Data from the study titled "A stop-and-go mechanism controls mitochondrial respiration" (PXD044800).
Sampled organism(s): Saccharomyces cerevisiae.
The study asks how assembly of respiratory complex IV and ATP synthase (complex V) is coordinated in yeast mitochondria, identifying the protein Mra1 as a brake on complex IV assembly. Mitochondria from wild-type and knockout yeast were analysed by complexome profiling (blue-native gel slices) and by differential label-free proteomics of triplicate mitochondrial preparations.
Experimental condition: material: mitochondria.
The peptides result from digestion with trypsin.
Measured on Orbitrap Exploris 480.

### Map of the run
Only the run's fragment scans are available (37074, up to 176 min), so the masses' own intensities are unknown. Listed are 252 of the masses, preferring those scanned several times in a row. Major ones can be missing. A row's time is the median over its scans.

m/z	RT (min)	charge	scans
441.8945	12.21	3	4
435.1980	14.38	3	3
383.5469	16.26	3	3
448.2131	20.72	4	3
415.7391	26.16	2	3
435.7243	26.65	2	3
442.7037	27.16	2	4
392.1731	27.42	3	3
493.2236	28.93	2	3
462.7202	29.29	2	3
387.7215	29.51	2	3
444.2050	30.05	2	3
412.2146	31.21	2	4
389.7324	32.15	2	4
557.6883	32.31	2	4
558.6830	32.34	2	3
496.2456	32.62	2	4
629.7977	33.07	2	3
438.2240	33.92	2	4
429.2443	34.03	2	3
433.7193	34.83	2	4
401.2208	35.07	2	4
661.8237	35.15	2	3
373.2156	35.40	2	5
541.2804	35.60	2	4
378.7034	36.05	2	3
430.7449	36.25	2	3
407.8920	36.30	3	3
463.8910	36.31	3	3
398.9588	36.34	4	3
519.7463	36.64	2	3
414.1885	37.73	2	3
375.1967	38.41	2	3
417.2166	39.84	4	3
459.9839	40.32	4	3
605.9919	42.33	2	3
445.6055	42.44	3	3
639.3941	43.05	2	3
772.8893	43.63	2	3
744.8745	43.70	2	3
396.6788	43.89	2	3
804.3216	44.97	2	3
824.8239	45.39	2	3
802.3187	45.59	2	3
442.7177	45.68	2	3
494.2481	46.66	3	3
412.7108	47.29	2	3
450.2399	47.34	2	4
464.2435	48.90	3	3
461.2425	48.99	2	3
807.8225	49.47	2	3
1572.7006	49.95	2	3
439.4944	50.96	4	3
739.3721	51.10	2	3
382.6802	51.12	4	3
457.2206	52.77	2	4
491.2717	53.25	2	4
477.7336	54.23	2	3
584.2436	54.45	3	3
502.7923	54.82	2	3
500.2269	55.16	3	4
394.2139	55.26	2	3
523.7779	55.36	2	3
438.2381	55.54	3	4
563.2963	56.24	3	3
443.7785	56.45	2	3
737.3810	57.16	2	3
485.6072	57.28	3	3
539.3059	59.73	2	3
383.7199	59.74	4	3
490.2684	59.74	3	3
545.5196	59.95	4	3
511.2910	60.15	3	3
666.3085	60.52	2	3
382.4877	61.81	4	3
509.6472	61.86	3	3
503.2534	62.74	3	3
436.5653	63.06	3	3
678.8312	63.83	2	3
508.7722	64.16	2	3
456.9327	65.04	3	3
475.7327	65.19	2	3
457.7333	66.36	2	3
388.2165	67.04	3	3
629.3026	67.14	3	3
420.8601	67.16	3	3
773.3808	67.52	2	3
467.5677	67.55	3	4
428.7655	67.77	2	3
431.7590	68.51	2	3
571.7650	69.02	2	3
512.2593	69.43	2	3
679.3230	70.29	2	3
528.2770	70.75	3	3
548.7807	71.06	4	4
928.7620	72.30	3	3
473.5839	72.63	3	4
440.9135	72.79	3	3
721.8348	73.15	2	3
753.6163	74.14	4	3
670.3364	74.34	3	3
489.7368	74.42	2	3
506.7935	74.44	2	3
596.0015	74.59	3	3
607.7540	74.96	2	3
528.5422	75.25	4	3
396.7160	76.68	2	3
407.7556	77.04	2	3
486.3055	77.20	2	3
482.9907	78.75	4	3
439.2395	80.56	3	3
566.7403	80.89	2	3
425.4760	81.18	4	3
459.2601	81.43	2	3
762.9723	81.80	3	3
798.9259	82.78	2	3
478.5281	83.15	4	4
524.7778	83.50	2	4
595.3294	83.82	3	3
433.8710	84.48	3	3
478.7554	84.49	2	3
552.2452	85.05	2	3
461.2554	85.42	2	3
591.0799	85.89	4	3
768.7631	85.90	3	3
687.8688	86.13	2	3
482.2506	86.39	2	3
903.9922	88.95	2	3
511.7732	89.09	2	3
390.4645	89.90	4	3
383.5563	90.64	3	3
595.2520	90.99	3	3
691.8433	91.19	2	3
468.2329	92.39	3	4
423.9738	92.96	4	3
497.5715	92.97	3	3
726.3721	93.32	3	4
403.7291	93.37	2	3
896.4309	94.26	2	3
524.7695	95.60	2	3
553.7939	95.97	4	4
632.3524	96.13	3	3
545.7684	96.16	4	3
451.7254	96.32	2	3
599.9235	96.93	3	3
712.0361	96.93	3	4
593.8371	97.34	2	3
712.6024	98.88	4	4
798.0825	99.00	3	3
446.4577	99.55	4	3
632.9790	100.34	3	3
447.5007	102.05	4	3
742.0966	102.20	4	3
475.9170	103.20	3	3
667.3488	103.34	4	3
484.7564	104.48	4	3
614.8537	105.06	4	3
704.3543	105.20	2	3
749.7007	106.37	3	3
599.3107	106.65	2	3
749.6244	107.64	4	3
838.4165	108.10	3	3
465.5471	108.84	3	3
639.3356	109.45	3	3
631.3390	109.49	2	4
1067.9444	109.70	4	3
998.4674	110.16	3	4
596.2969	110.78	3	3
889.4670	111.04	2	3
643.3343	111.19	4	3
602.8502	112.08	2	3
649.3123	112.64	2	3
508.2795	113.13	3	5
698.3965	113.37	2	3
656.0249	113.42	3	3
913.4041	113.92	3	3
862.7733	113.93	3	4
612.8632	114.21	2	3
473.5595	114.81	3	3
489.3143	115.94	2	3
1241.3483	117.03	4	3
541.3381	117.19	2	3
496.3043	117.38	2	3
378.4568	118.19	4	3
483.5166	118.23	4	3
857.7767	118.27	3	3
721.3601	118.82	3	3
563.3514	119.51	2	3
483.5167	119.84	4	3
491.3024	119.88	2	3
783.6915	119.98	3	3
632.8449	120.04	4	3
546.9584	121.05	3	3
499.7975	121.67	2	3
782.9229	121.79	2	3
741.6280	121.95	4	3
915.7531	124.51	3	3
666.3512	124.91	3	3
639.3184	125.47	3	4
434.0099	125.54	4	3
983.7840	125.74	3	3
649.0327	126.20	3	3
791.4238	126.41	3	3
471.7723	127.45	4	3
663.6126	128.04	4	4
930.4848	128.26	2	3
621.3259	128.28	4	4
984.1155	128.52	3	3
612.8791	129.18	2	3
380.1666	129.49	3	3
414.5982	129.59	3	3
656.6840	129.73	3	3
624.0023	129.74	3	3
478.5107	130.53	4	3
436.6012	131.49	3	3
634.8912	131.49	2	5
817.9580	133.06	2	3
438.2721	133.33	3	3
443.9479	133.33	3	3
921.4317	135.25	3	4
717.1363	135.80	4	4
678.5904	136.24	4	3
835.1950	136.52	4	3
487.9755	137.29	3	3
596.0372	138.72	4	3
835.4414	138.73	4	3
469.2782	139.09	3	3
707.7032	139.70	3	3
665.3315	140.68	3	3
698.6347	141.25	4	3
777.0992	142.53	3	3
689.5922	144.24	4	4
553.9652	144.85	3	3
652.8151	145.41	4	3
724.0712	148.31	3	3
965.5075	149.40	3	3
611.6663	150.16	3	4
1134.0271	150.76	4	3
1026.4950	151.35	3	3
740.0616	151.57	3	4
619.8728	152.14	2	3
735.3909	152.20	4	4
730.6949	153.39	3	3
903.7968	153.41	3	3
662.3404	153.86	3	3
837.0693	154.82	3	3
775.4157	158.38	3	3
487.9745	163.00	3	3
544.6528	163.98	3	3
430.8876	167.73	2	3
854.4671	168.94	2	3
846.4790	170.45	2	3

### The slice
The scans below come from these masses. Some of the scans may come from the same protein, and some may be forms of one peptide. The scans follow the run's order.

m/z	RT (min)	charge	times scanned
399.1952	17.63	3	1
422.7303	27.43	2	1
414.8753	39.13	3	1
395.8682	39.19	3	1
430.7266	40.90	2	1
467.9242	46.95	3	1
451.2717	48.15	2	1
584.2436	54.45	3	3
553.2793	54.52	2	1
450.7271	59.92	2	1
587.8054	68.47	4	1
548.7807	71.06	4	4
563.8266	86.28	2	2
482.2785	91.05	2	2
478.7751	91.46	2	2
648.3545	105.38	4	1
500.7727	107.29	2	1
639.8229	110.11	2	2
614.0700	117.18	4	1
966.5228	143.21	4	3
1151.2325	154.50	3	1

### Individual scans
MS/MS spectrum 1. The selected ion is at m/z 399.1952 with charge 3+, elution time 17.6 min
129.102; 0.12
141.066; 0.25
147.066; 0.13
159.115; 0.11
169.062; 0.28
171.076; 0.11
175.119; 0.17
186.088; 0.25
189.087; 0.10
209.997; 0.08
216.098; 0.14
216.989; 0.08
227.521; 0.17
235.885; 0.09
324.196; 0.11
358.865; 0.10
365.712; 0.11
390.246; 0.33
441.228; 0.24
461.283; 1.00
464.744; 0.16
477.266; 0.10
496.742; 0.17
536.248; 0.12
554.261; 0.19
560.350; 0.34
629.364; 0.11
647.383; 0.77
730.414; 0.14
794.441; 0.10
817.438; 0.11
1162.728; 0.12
Interpreted peaks: 175.119 [y1 +R], 390.246 [y3 +SK], 461.283 [y4 +A], 560.350 [y5 +V], 647.383 [y6 +S], 324.196 [y6^2], 441.228 [y8^2 +SM[Oxidation]], 186.088 [b2 +AN], 496.742 [y9-H2O^2], 554.261 [y10-NH3^2], 169.062 [b2-NH3]
Sequences that fit:
* ANESM[Oxidation]SVASKR [secure]

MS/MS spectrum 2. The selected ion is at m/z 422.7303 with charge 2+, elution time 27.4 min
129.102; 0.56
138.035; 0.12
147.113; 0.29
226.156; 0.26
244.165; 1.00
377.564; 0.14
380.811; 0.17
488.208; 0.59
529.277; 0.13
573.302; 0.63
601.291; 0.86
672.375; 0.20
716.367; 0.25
Interpreted peaks: 147.113 [y1 +K], 244.165 [y2 +P], 488.208 [b4], 601.291 [b5 +L], 129.102 [y1-H2O], 226.156 [y2-H2O], 573.302 [a5]
Sequences that fit:
* [Formyl]-TAWTLPK [probable]
* TAWT[Formyl]LPK [outside chance]
These differ only in where the modification sits.

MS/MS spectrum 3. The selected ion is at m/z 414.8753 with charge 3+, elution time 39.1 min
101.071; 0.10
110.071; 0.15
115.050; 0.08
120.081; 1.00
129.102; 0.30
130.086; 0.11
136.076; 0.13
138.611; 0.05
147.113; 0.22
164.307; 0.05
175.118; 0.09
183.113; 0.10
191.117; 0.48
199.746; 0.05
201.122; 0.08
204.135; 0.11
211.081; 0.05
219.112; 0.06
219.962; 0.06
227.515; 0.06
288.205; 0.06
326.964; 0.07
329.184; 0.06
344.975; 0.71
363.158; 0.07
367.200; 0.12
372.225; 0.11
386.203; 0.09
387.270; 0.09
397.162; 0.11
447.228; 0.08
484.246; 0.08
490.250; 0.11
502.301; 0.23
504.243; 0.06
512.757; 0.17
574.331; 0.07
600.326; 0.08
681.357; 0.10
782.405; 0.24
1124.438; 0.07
Interpreted peaks: 147.113 [y1 +K], 204.135 [y2 +G], 367.200 [y3 +Y], 681.357 [y5 +K[Carbamidomethyl]E], 782.405 [y6 +T], 484.246 [y8^2 +GQ], 512.757 [y9^2 +G], 219.112 [b2 +AF], 129.102 [y1-H2O], 130.086 [y1-NH3], 504.243 [y9-NH3^2], 191.117 [a2], 115.050 [internal GG], 101.071 [imm(Q)], 120.081 [imm(F)], 136.076 [imm(Y)]
Sequences that fit:
* AFGGQTK[Carbamidomethyl]EYGK [favoured]
* AFGGQTKE[Carbamidomethyl]YGK [outside chance]
These differ only in where the modification sits.

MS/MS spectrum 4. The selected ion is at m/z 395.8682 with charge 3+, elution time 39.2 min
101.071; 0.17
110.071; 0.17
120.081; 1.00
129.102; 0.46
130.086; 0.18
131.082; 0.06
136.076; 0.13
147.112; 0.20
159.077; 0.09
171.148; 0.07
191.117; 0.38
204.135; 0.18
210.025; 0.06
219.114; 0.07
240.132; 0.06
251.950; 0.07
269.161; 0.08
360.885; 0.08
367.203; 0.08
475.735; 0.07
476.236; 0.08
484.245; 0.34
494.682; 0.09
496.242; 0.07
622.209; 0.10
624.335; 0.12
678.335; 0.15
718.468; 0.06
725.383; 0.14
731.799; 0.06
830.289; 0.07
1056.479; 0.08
Interpreted peaks: 147.112 [y1 +K], 204.135 [y2 +G], 367.203 [y3 +Y], 496.242 [y4 +E], 624.335 [y5 +K], 725.383 [y6 +T], 484.245 [y9^2 +GGQ], 219.114 [b2 +AF], 129.102 [y1-H2O], 130.086 [y1-NH3], 475.735 [y9-NH3^2], 191.117 [a2], 101.071 [imm(Q)], 120.081 [imm(F)], 136.076 [imm(Y)]
Sequences that fit:
* AFGGQTKEYGK [secure]

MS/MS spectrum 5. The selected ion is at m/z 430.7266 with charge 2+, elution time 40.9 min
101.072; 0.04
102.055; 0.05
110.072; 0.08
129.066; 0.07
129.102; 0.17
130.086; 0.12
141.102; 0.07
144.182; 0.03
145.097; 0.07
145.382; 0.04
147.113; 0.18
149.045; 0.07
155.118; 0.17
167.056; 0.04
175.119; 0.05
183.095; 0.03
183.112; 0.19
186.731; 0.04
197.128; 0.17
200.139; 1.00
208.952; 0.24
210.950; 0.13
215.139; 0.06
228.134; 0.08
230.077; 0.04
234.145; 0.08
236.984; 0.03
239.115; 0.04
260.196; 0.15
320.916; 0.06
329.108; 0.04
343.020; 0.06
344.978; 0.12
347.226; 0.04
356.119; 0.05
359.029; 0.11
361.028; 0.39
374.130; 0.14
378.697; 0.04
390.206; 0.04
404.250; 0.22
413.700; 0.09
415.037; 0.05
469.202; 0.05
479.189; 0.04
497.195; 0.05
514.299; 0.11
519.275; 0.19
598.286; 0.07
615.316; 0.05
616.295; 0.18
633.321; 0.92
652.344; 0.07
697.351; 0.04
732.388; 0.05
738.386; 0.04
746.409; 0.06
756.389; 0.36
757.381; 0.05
Interpreted peaks: 147.113 [y1 +K], 260.196 [y2 +L], 347.226 [y3 +S], 404.250 [y4 +G], 519.275 [y5 +D], 633.321 [y6 +N], 746.409 [y7 +I], 228.134 [b2 +NI], 129.102 [y1-H2O], 130.086 [y1-NH3], 615.316 [y6-H2O], 616.295 [y6-NH3], 497.195 [b5-NH3], 200.139 [a2], 230.077 [internal ND], 374.130 [internal NDGS]
Sequences that fit:
* NINDGSLK [secure]

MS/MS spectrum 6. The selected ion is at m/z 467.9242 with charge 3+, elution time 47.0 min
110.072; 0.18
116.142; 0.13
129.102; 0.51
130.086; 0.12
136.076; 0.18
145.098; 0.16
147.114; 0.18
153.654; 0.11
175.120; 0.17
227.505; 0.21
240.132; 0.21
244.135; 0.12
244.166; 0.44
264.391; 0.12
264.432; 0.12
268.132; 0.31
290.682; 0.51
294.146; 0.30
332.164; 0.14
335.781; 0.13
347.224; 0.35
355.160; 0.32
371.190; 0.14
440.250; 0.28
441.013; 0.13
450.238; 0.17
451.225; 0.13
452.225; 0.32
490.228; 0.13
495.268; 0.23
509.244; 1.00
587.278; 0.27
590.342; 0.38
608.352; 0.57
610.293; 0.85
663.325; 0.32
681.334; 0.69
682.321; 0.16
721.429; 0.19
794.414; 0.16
Interpreted peaks: 175.120 [y1 +R], 452.225 [y4 +GYG], 509.244 [y5 +G], 610.293 [y6 +T], 681.334 [y7 +A], 794.414 [y8 +I], 495.268 [b4], 608.352 [b5 +I], 721.429 [b6 +I], 663.325 [y7-H2O], 332.164 [y7-H2O^2], 590.342 [b5-H2O], 110.072 [imm(H)], 136.076 [imm(Y)]
Sequences that fit:
* [Carbamidomethyl]-AHKTIIATGGYGR [uncertain]
* AHK[Carbamidomethyl]TIIATGGYGR [outside chance]
* AH[Carbamidomethyl]KTIIATGGYGR [outside chance]
These differ only in where the modification sits.

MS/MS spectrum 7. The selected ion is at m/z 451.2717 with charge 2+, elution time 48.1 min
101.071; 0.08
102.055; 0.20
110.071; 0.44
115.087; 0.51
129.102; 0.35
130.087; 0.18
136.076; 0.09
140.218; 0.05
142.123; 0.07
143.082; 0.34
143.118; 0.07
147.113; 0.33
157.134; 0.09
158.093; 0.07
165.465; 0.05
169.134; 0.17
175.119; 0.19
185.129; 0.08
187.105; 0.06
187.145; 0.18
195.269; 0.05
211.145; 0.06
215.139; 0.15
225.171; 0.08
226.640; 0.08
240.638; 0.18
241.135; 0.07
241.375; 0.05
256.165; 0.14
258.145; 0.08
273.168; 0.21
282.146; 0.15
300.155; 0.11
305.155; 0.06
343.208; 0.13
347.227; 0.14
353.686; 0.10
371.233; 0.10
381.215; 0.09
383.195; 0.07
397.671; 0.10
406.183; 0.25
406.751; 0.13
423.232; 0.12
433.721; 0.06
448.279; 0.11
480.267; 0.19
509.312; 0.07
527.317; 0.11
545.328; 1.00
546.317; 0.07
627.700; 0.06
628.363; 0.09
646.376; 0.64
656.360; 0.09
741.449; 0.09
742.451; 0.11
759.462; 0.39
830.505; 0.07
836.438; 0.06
Interpreted peaks: 147.113 [y1 +K], 347.227 [y3 +TV], 448.279 [y4 +T], 545.328 [y5 +P], 273.168 [y5^2], 646.376 [y6 +T], 759.462 [y7 +L], 830.505 [y8 +A], 143.082 [b2 +AA], 256.165 [b3 +L], 656.360 [b7], 129.102 [y1-H2O], 130.087 [y1-NH3], 527.317 [y5-H2O], 628.363 [y6-H2O], 741.449 [y7-H2O], 371.233 [y7-H2O^2], 406.751 [y8-H2O^2], 115.087 [a2], 157.134 [internal AL-CO], 185.129 [internal AL], 187.145 [internal LT-CO], 215.139 [internal LT], 282.146 [internal TPT-H2O], 300.155 [internal TPT]
Sequences that fit:
* AALTPTTVK [secure]

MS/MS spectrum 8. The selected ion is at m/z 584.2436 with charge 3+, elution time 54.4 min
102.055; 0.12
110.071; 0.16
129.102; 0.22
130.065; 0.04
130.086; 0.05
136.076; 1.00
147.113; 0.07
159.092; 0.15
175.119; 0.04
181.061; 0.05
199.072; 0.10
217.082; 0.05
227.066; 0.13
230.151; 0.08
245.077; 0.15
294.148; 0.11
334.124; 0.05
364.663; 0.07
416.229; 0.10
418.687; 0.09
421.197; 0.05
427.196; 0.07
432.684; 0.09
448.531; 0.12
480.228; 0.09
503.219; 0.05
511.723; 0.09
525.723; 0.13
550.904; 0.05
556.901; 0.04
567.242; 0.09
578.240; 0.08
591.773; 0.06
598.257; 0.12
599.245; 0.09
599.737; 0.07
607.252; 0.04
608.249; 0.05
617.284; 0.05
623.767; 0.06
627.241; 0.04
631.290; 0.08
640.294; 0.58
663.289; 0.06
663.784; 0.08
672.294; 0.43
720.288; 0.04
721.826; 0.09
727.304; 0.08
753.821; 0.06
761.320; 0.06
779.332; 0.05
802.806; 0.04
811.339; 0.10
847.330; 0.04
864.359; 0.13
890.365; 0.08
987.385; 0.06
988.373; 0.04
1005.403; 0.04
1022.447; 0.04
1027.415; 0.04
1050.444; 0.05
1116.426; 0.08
Interpreted peaks: 147.113 [y1 +K], 294.148 [y2 +M[Oxidation]], 480.228 [y3 +W], 617.284 [y4 +H], 623.767 [y9^2], 672.294 [y10^2 +P], 448.531 [y10^3], 753.821 [y11^2 +Y], 811.339 [y12^2 +D], 245.077 [b2 +ED], 890.365 [b7], 802.806 [b12^2], 129.102 [y1-H2O], 130.086 [y1-NH3], 230.151 [y2-CH4SO], 416.229 [y3-CH4SO], 364.663 [y5-H2O^2], 640.294 [y10-CH4SO^2], 663.289 [y10-H2O^2], 663.784 [y10-NH3^2], 721.826 [y11-CH4SO^2], 227.066 [b2-H2O], 987.385 [b8-H2O], 988.373 [b8-NH3], 1116.426 [b9-H2O], 627.241 [b10-H2O^2], 720.288 [b11-H2O^2], 102.055 [a1], 217.082 [a2], 578.240 [precursor-H2O^3], 334.124 [internal WM[Oxidation]], 598.257 [internal PNRDD], 727.304 [internal PNRDDE], 110.071 [imm(H)], 136.076 [imm(Y)], 159.092 [imm(W)]
Sequences that fit:
* EDYPNRDDEHWM[Oxidation]K [secure]

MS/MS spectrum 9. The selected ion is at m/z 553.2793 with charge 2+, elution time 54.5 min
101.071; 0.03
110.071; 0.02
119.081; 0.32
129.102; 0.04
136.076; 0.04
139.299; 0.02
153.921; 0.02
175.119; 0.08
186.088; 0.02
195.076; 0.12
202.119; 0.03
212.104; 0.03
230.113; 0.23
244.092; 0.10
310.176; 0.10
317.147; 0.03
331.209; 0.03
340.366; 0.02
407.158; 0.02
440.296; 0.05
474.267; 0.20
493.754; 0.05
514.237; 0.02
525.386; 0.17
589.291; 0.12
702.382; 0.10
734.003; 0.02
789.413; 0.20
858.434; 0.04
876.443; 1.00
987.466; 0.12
Interpreted peaks: 175.119 [y1 +R], 331.209 [y3 +GV], 474.267 [y4 +E[Methyl]], 589.291 [y5 +D], 702.382 [y6 +L], 789.413 [y7 +S], 876.443 [y8 +S], 230.113 [b2 +TQ], 317.147 [b3 +S], 858.434 [y8-H2O], 987.466 [y9-NH3], 493.754 [y9-H2O^2], 212.104 [b2-H2O], 202.119 [a2], 101.071 [imm(Q)]
Sequences that fit:
* TQSSLDE[Methyl]GVR [probable]

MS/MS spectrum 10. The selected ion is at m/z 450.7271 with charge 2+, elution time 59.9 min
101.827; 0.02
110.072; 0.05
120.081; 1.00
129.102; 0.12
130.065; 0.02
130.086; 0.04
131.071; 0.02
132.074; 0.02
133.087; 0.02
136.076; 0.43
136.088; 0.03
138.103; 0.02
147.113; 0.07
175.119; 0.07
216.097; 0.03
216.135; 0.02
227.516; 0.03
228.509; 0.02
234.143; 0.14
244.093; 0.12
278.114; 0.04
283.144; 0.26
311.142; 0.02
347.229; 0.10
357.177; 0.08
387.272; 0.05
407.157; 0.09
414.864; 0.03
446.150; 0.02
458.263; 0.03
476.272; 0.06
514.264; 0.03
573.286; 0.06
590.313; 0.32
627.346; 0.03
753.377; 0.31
Interpreted peaks: 147.113 [y1 +K], 234.143 [y2 +S], 347.229 [y3 +L], 476.272 [y4 +E], 590.313 [y5 +N], 753.377 [y6 +Y], 311.142 [b2 +FY], 129.102 [y1-H2O], 130.086 [y1-NH3], 216.135 [y2-H2O], 458.263 [y4-H2O], 573.286 [y5-NH3], 283.144 [a2], 216.097 [internal NE-CO], 244.093 [internal NE], 278.114 [internal YN], 357.177 [internal NEL], 407.157 [internal YNE], 120.081 [imm(F)], 136.076 [imm(Y)]
Sequences that fit:
* FYNELSK [secure]

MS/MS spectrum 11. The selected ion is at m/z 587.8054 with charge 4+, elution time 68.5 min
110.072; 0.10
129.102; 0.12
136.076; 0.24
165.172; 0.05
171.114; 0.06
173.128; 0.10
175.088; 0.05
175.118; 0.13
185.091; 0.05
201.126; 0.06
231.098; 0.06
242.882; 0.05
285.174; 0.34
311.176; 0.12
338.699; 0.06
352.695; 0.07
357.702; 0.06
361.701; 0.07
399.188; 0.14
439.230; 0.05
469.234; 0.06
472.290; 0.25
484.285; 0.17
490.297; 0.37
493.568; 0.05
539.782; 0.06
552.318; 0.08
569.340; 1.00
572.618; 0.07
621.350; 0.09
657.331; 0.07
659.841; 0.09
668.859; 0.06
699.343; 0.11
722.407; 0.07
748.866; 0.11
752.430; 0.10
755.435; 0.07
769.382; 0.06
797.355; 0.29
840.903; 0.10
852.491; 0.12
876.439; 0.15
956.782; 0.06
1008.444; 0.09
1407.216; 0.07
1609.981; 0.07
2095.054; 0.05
Interpreted peaks: 175.118 [y1 +R], 472.290 [y4 +PTV], 569.340 [y5 +P], 285.174 [y5^2], 755.435 [y7 +SV], 852.491 [y8 +P], 484.285 [b4], 621.350 [b5 +H], 311.176 [b5^2], 722.407 [b6 +T], 361.701 [b6^2], 668.859 [b11^2], 748.866 [b12^2 +C[Carbamidomethyl]], 840.903 [b14^2 +PS], 552.318 [y5-NH3], 352.695 [b6-H2O^2], 659.841 [b11-H2O^2], 185.091 [internal PS], 110.072 [imm(H)]
Sequences that fit:
* RVIDHTLDEKEC[Carbamidomethyl]PSVPPTVR [secure]

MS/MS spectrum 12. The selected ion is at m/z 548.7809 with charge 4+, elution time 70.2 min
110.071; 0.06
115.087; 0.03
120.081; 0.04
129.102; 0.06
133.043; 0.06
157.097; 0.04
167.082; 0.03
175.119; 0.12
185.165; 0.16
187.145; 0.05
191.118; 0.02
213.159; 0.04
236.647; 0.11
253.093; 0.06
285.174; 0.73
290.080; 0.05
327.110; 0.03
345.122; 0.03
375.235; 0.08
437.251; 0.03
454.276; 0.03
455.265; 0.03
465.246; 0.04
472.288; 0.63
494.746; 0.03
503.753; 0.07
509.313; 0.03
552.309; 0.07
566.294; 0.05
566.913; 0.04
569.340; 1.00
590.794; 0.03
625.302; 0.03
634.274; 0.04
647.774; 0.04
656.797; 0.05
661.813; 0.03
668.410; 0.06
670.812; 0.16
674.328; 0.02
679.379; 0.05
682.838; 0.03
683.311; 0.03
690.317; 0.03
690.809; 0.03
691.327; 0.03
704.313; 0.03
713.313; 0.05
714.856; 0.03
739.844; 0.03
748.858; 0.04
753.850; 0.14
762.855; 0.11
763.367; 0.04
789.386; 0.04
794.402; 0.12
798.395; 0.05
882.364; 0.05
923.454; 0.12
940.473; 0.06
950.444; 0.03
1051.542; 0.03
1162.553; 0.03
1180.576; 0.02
Compared with scan 11, this peptide measures about 156.10 Da lighter. Recurring here: that scan's y1, y4, y5 and y5^2. Moved by the same mass, divided by the ion's charge: that scan's b5 to 465.246 (b4 here), b12^2 to 670.812 (b11^2 here), b14^2 to 762.855 (b13^2 here).
Interpreted peaks: 175.119 [y1 +R], 375.235 [y3 +TV], 472.288 [y4 +P], 236.647 [y4^2], 569.340 [y5 +P], 285.174 [y5^2], 668.410 [y6 +V], 213.159 [b2 +VI], 465.246 [b4 +DH], 566.294 [b5 +T], 679.379 [b6 +L], 794.402 [b7 +D], 923.454 [b8 +E], 1051.542 [b9 +K], 1180.576 [b10 +E], 590.794 [b10^2], 670.812 [b11^2 +C[Carbamidomethyl]], 762.855 [b13^2 +PS], 454.276 [y4-H2O], 455.265 [y4-NH3], 552.309 [y5-NH3], 748.858 [y13-NH3^2], 661.813 [b11-H2O^2], 753.850 [b13-H2O^2], 185.165 [a2], 437.251 [a4], 253.093 [internal DH], 290.080 [internal EC[Carbamidomethyl]], 327.110 [internal C[Carbamidomethyl]PS-H2O], 345.122 [internal C[Carbamidomethyl]PS], 110.071 [imm(H)], 133.043 [imm(C(cam))]
Sequences that fit:
* VIDHTLDEKEC[Carbamidomethyl]PSVPPTVR [secure]

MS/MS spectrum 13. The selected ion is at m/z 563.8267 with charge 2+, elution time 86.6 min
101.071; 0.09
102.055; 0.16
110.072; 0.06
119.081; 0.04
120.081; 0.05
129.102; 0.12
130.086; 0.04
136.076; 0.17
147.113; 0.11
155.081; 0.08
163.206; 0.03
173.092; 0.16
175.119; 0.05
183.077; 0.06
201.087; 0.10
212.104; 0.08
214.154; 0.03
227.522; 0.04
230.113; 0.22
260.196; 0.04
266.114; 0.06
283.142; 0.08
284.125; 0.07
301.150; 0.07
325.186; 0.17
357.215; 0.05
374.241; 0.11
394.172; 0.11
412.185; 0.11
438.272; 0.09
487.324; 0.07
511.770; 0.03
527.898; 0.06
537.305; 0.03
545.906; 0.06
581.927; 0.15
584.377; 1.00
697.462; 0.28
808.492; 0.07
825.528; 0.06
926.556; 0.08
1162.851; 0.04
Interpreted peaks: 147.113 [y1 +K], 260.196 [y2 +L], 374.241 [y3 +N], 487.324 [y4 +L], 584.377 [y5 +P], 697.462 [y6 +I], 825.528 [y7 +Q], 926.556 [y8 +T], 201.087 [b2 +EA], 129.102 [y1-H2O], 130.086 [y1-NH3], 357.215 [y3-NH3], 808.492 [y7-NH3], 183.077 [b2-H2O], 284.125 [b3-H2O], 412.185 [b4-H2O], 102.055 [a1], 173.092 [a2], 212.104 [internal TQ-H2O], 230.113 [internal TQ], 283.142 [internal ATQ-H2O], 301.150 [internal ATQ], 325.186 [internal PLN], 438.272 [internal IPLN], 101.071 [imm(Q)]
Sequences that fit:
* EATQIPLNLK [secure]

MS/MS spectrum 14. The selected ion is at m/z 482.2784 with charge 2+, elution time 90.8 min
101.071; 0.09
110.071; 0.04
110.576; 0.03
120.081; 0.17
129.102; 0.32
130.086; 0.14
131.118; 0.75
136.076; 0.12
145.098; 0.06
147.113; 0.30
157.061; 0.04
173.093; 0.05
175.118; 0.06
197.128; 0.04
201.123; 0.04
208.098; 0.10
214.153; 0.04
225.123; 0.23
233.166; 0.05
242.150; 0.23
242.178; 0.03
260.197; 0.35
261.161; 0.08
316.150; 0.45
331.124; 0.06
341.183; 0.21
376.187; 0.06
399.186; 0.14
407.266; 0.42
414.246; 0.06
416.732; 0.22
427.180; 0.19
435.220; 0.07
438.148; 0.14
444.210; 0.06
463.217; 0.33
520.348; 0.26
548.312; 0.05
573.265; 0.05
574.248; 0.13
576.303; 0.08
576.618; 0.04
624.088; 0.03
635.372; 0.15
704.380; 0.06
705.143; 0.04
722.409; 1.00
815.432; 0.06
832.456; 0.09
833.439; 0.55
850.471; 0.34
Interpreted peaks: 147.113 [y1 +K], 260.197 [y2 +L], 407.266 [y3 +F], 520.348 [y4 +I], 635.372 [y5 +D], 722.409 [y6 +S], 850.471 [y7 +Q], 242.150 [b2 +LQ], 444.210 [b4 +SD], 129.102 [y1-H2O], 130.086 [y1-NH3], 832.456 [y7-H2O], 833.439 [y7-NH3], 416.732 [y7-H2O^2], 225.123 [b2-NH3], 427.180 [b4-NH3], 214.153 [a2], 233.166 [internal IF-CO], 261.161 [internal IF], 316.150 [internal SDI], 331.124 [internal QSD], 376.187 [internal DIF], 463.217 [internal SDIF], 101.071 [imm(Q)], 120.081 [imm(F)]
Sequences that fit:
* LQSDIFLK [secure]

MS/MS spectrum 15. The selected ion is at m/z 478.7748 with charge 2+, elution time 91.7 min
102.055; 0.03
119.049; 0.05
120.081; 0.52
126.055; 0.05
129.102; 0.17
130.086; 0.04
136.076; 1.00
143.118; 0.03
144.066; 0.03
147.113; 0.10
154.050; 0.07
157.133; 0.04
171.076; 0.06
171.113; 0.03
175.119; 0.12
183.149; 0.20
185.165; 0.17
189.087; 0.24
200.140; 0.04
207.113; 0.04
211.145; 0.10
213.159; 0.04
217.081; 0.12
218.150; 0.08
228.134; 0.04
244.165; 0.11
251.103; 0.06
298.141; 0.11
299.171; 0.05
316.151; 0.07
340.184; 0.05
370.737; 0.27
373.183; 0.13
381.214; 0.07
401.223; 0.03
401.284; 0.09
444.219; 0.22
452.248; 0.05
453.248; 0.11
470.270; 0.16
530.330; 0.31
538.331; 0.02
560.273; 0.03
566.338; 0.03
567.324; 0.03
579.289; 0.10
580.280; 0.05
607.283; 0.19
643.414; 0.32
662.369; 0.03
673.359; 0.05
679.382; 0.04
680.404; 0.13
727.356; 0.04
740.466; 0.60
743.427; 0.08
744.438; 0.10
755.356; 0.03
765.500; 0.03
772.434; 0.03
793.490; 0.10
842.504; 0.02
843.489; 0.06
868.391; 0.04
Interpreted peaks: 175.119 [y1 +R], 401.284 [y3 +LI], 530.330 [y4 +E], 643.414 [y5 +L], 740.466 [y6 +P], 370.737 [y6^2], 217.081 [b2 +SE], 189.087 [a2], 340.184 [internal EPL], 102.055 [imm(E)]
Sequences that fit:
* SEPLELIR [favoured]

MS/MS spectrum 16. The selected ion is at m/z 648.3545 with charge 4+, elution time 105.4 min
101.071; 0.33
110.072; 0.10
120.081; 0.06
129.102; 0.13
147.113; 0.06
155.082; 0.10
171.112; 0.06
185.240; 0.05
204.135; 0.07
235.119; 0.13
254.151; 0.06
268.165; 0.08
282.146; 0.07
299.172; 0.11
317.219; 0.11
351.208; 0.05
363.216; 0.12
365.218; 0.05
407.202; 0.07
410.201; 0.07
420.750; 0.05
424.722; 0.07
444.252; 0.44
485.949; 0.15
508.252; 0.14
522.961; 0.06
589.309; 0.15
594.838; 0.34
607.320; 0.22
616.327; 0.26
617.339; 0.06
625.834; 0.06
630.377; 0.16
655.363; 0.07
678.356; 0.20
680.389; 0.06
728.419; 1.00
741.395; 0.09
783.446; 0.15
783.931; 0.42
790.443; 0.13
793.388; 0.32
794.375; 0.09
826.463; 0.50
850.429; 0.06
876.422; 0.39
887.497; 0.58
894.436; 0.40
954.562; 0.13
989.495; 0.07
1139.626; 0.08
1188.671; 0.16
Interpreted peaks: 147.113 [y1 +K], 204.135 [y2 +G], 317.219 [y3 +L], 616.327 [y6 +PSD], 826.463 [y8 +PL], 954.562 [y9 +K], 1188.671 [y11 +PH], 594.838 [y11^2], 728.419 [y14^2 +PGL], 485.949 [y14^3], 407.202 [b4], 508.252 [b5 +T], 607.320 [b6 +V], 678.356 [b7 +A], 793.388 [b8 +D], 894.436 [b9 +T], 129.102 [y1-H2O], 783.446 [y15-H2O^2], 783.931 [y15-NH3^2], 589.309 [b6-H2O], 876.422 [b9-H2O], 989.495 [b10-H2O], 741.395 [b15-H2O^2], 171.112 [a2], 155.082 [internal PG], 235.119 [internal PH], 268.165 [internal PGL], 363.216 [internal PHK], 365.218 [internal PGLP], 630.377 [internal PGLPHK], 101.071 [imm(Q)], 110.072 [imm(H)]
Sequences that fit:
* [Formyl]-AVAHTVADTLQPGLPHKPLPSDLGK [uncertain]
* AVAHT[Formyl]VADTLQPGLPHKPLPSDLGK [outside chance]
These differ only in where the modification sits.

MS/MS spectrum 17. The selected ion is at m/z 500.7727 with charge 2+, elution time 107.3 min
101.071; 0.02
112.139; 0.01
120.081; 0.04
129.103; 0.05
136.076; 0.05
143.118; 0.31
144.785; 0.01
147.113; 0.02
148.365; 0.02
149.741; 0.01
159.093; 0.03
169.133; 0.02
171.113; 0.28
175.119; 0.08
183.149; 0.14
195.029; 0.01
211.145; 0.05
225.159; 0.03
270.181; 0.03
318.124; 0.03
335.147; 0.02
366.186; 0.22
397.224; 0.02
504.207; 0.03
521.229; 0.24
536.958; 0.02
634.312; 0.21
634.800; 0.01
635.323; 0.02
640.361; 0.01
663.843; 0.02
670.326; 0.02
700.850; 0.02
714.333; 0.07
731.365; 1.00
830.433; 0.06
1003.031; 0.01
Interpreted peaks: 175.119 [y1 +R], 335.147 [y2 +C[Carbamidomethyl]], 521.229 [y3 +W], 634.312 [y4 +L], 731.365 [y5 +P], 366.186 [y5^2], 830.433 [y6 +V], 171.113 [b2 +GI], 270.181 [b3 +V], 318.124 [y2-NH3], 504.207 [y3-NH3], 714.333 [y5-NH3], 143.118 [a2], 183.149 [internal PL-CO], 211.145 [internal PL], 397.224 [internal PLW], 159.093 [imm(W)]
Sequences that fit:
* GIVPLWC[Carbamidomethyl]R [secure]

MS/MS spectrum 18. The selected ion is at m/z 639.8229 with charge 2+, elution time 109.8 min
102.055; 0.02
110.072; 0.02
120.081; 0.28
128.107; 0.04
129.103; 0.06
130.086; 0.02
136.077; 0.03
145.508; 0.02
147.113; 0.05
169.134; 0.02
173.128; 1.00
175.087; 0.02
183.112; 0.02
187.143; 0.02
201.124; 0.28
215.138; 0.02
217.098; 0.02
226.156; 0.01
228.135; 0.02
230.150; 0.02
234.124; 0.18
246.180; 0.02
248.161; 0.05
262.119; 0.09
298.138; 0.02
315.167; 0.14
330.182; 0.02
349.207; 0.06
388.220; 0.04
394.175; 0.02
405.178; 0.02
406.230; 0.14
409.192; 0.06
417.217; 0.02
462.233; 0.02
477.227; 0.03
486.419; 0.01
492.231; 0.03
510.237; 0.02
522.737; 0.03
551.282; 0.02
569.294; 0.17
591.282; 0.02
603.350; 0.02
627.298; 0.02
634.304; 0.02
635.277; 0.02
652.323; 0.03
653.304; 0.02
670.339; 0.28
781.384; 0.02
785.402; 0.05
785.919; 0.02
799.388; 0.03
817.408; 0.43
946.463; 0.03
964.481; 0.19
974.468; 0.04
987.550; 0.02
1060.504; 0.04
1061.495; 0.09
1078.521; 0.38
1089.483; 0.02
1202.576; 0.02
Interpreted peaks: 147.113 [y1 +K], 248.161 [y2 +T], 349.207 [y3 +T], 406.230 [y4 +G], 569.294 [y5 +Y], 670.339 [y6 +T], 817.408 [y7 +F], 964.481 [y8 +F], 1078.521 [y9 +N], 201.124 [b2 +SI], 315.167 [b3 +N], 462.233 [b4 +F], 129.103 [y1-H2O], 130.086 [y1-NH3], 230.150 [y2-H2O], 388.220 [y4-H2O], 551.282 [y5-H2O], 652.323 [y6-H2O], 946.463 [y8-H2O], 1060.504 [y9-H2O], 1061.495 [y9-NH3], 183.112 [b2-H2O], 298.138 [b3-NH3], 173.128 [a2], 228.135 [internal IN], 234.124 [internal NF-CO], 262.119 [internal NF], 510.237 [internal NFFT], 120.081 [imm(F)], 136.077 [imm(Y)]
Sequences that fit:
* SINFFTYGTTK [secure]

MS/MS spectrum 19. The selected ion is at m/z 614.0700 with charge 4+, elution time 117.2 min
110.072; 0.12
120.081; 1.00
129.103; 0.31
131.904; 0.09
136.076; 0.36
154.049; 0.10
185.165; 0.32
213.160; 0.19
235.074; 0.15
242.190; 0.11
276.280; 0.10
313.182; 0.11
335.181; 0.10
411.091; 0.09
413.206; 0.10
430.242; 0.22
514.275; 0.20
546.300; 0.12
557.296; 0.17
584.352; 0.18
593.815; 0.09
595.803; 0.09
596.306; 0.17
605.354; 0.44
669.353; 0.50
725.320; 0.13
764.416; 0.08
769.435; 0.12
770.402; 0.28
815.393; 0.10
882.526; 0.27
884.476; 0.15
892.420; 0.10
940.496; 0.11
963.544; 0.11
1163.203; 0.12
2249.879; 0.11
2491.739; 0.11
Interpreted peaks: 669.353 [y5], 335.181 [y5^2], 770.402 [y6 +T], 940.496 [y8 +GL], 514.275 [y9^2 +S], 595.803 [y10^2 +Y], 213.160 [b2 +VI], 769.435 [b7], 882.526 [b8 +L], 605.354 [y5-CH4SO], 963.544 [y9-CH4SO], 185.165 [a2], 235.074 [internal SM[Oxidation]], 110.072 [imm(H)], 120.081 [imm(F)], 136.076 [imm(Y)]
Sequences that fit:
* VIIKEEGLFSM[Oxidation]YSGLTPHLM[Oxidation]R [probable]

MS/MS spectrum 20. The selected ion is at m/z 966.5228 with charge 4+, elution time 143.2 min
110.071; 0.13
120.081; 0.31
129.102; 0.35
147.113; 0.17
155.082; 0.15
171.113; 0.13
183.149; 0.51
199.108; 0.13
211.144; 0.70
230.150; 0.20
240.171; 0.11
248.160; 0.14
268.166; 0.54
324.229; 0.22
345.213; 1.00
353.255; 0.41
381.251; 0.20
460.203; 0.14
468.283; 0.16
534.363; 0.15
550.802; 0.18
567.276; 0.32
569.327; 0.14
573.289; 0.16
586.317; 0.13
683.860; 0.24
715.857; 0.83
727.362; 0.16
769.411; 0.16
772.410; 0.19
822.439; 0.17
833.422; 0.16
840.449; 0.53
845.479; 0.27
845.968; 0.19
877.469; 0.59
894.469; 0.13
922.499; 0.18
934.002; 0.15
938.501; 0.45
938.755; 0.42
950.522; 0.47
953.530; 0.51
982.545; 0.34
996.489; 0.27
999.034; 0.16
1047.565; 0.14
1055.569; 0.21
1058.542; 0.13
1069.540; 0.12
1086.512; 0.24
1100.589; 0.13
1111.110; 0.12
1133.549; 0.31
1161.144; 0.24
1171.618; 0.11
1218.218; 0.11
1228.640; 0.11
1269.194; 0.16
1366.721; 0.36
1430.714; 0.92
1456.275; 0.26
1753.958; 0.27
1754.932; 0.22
Interpreted peaks: 147.113 [y1 +K], 248.160 [y2 +T], 345.213 [y3 +P], 833.422 [y8], 996.489 [y9 +Y], 1133.549 [y10 +H], 567.276 [y10^2], 1430.714 [y13 +PTV], 715.857 [y13^2], 772.410 [y14^2 +I], 1753.958 [y16 +PI], 877.469 [y16^2], 934.002 [y17^2 +I], 982.545 [y18^2 +P], 1111.110 [y20^2 +KE], 211.144 [b2 +LP], 268.166 [b3 +G], 381.251 [b4 +I], 468.283 [b5 +S], 769.411 [b8 +ETA], 840.449 [b9 +A], 953.530 [b10 +I], 1100.589 [b11 +F], 1171.618 [b12 +A], 1228.640 [b13 +G], 950.522 [b19^2], 999.034 [b20^2 +P], 1055.569 [b21^2 +I], 129.102 [y1-H2O], 230.150 [y2-H2O], 1069.540 [y10-CH4SO], 1366.721 [y13-CH4SO], 683.860 [y13-CH4SO^2], 822.439 [b9-H2O], 183.149 [a2], 240.171 [a3], 353.255 [a4], 155.082 [internal PG], 171.113 [internal GI], 199.108 [internal PT], 324.229 [internal IPI], 534.363 [internal PIPII], 110.071 [imm(H)], 120.081 [imm(F)]
Sequences that fit:
* LPGISETAAIFAGVDVTKEPIPIIPTVHYNM[Oxidation]GGIPTK [secure]

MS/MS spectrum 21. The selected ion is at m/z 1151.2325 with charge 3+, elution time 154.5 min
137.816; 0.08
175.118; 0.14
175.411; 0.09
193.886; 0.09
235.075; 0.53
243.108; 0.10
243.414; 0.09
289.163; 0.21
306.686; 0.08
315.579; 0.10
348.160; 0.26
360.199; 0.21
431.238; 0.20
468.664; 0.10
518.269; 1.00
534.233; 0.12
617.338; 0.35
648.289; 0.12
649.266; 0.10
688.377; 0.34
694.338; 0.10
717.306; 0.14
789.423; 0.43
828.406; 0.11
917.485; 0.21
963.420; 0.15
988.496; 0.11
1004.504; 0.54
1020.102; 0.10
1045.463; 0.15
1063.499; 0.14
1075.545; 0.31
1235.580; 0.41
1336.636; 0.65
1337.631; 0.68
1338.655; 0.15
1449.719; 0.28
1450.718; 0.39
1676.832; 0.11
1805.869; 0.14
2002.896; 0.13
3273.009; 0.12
Interpreted peaks: 175.118 [y1 +R], 289.163 [y2 +N], 360.199 [y3 +A], 431.238 [y4 +A], 518.269 [y5 +S], 617.338 [y6 +V], 688.377 [y7 +A], 789.423 [y8 +T], 917.485 [y9 +Q], 1004.504 [y10 +S], 1075.545 [y11 +A], 1235.580 [y12 +C[Carbamidomethyl]], 1336.636 [y13 +T], 1449.719 [y14 +L], 1676.832 [y16 +NL], 235.075 [b2 +SM[Oxidation]], 348.160 [b3 +I], 534.233 [b4 +W], 648.289 [b5 +N], 963.420 [b8 +SDL], 1450.718 [y27-H2O^2], 717.306 [b6-H2O], 1045.463 [b9-NH3], 243.108 [internal QN], 1337.631 [y13 M+1]
Sequences that fit:
* SM[Oxidation]IWNSDLVETLELQNLLTC[Carbamidomethyl]ASQTAVSAANR [secure]

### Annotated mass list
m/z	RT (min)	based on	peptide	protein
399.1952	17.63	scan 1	ANESM[Oxidation]SVASKR	PIC2
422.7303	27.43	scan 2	[Formyl]-TAWTLPK (site uncertain)	PRX1
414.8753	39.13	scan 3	AFGGQTK[Carbamidomethyl]EYGK (uncertain)	SDH1, if the peptide is right
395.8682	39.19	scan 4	AFGGQTKEYGK	SDH1
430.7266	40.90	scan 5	NINDGSLK	PRX1
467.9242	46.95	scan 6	[Carbamidomethyl]-AHKTIIATGGYGR (uncertain)	SDH1, if the peptide is right
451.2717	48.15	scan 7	AALTPTTVK	LYS1
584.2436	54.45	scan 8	EDYPNRDDEHWM[Oxidation]K	SDH1
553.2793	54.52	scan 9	TQSSLDE[Methyl]GVR	SDH1
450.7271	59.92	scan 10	FYNELSK	YKL133C
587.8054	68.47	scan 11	RVIDHTLDEKEC[Carbamidomethyl]PSVPPTVR	SDH1
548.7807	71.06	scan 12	VIDHTLDEKEC[Carbamidomethyl]PSVPPTVR	SDH1
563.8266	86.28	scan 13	EATQIPLNLK	RIM2
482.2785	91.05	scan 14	LQSDIFLK	RIM2
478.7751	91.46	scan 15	SEPLELIR (uncertain)	YKL133C, if the peptide is right
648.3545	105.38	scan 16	[Formyl]-AVAHTVADTLQPGLPHKPLPSDLGK (uncertain)	SDH1, if the peptide is right
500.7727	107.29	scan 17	GIVPLWC[Carbamidomethyl]R	PIC2
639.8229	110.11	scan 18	SINFFTYGTTK	RIM2
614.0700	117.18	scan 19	VIIKEEGLFSM[Oxidation]YSGLTPHLM[Oxidation]R	RIM2
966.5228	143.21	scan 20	LPGISETAAIFAGVDVTKEPIPIIPTVHYNM[Oxidation]GGIPTK	SDH1
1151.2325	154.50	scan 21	SM[Oxidation]IWNSDLVETLELQNLLTC[Carbamidomethyl]ASQTAVSAANR	SDH1

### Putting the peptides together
- Scans 1 and 17: 2 peptides of Mitochondrial phosphate carrier protein 2 (PIC2, P40035). These scans cover residues 168-175 and 245-255 of its 300 residues.
- Scans 2 and 5: 2 peptides of Peroxiredoxin PRX1, mitochondrial (PRX1, P34227). These scans cover residues 13-19 and 165-172 of its 261 residues.
- Scans 4, 8, 9, 11, 12, 20 and 21: 7 peptides of Succinate dehydrogenase [ubiquinone] flavoprotein subunit, mitochondrial (SDH1, Q00711). These scans cover residues 163-173, 371-407, 521-530, 548-578, 588-600 and 619-638 of its 640 residues. Scans 3, 6 and 16 may belong here too.
- Scans 13, 14, 18 and 19: 4 peptides of Mitochondrial pyrimidine nucleotide transporter RIM2 (RIM2, P38127). These scans cover residues 31-40, 80-87, 151-161 and 337-357 of its 377 residues.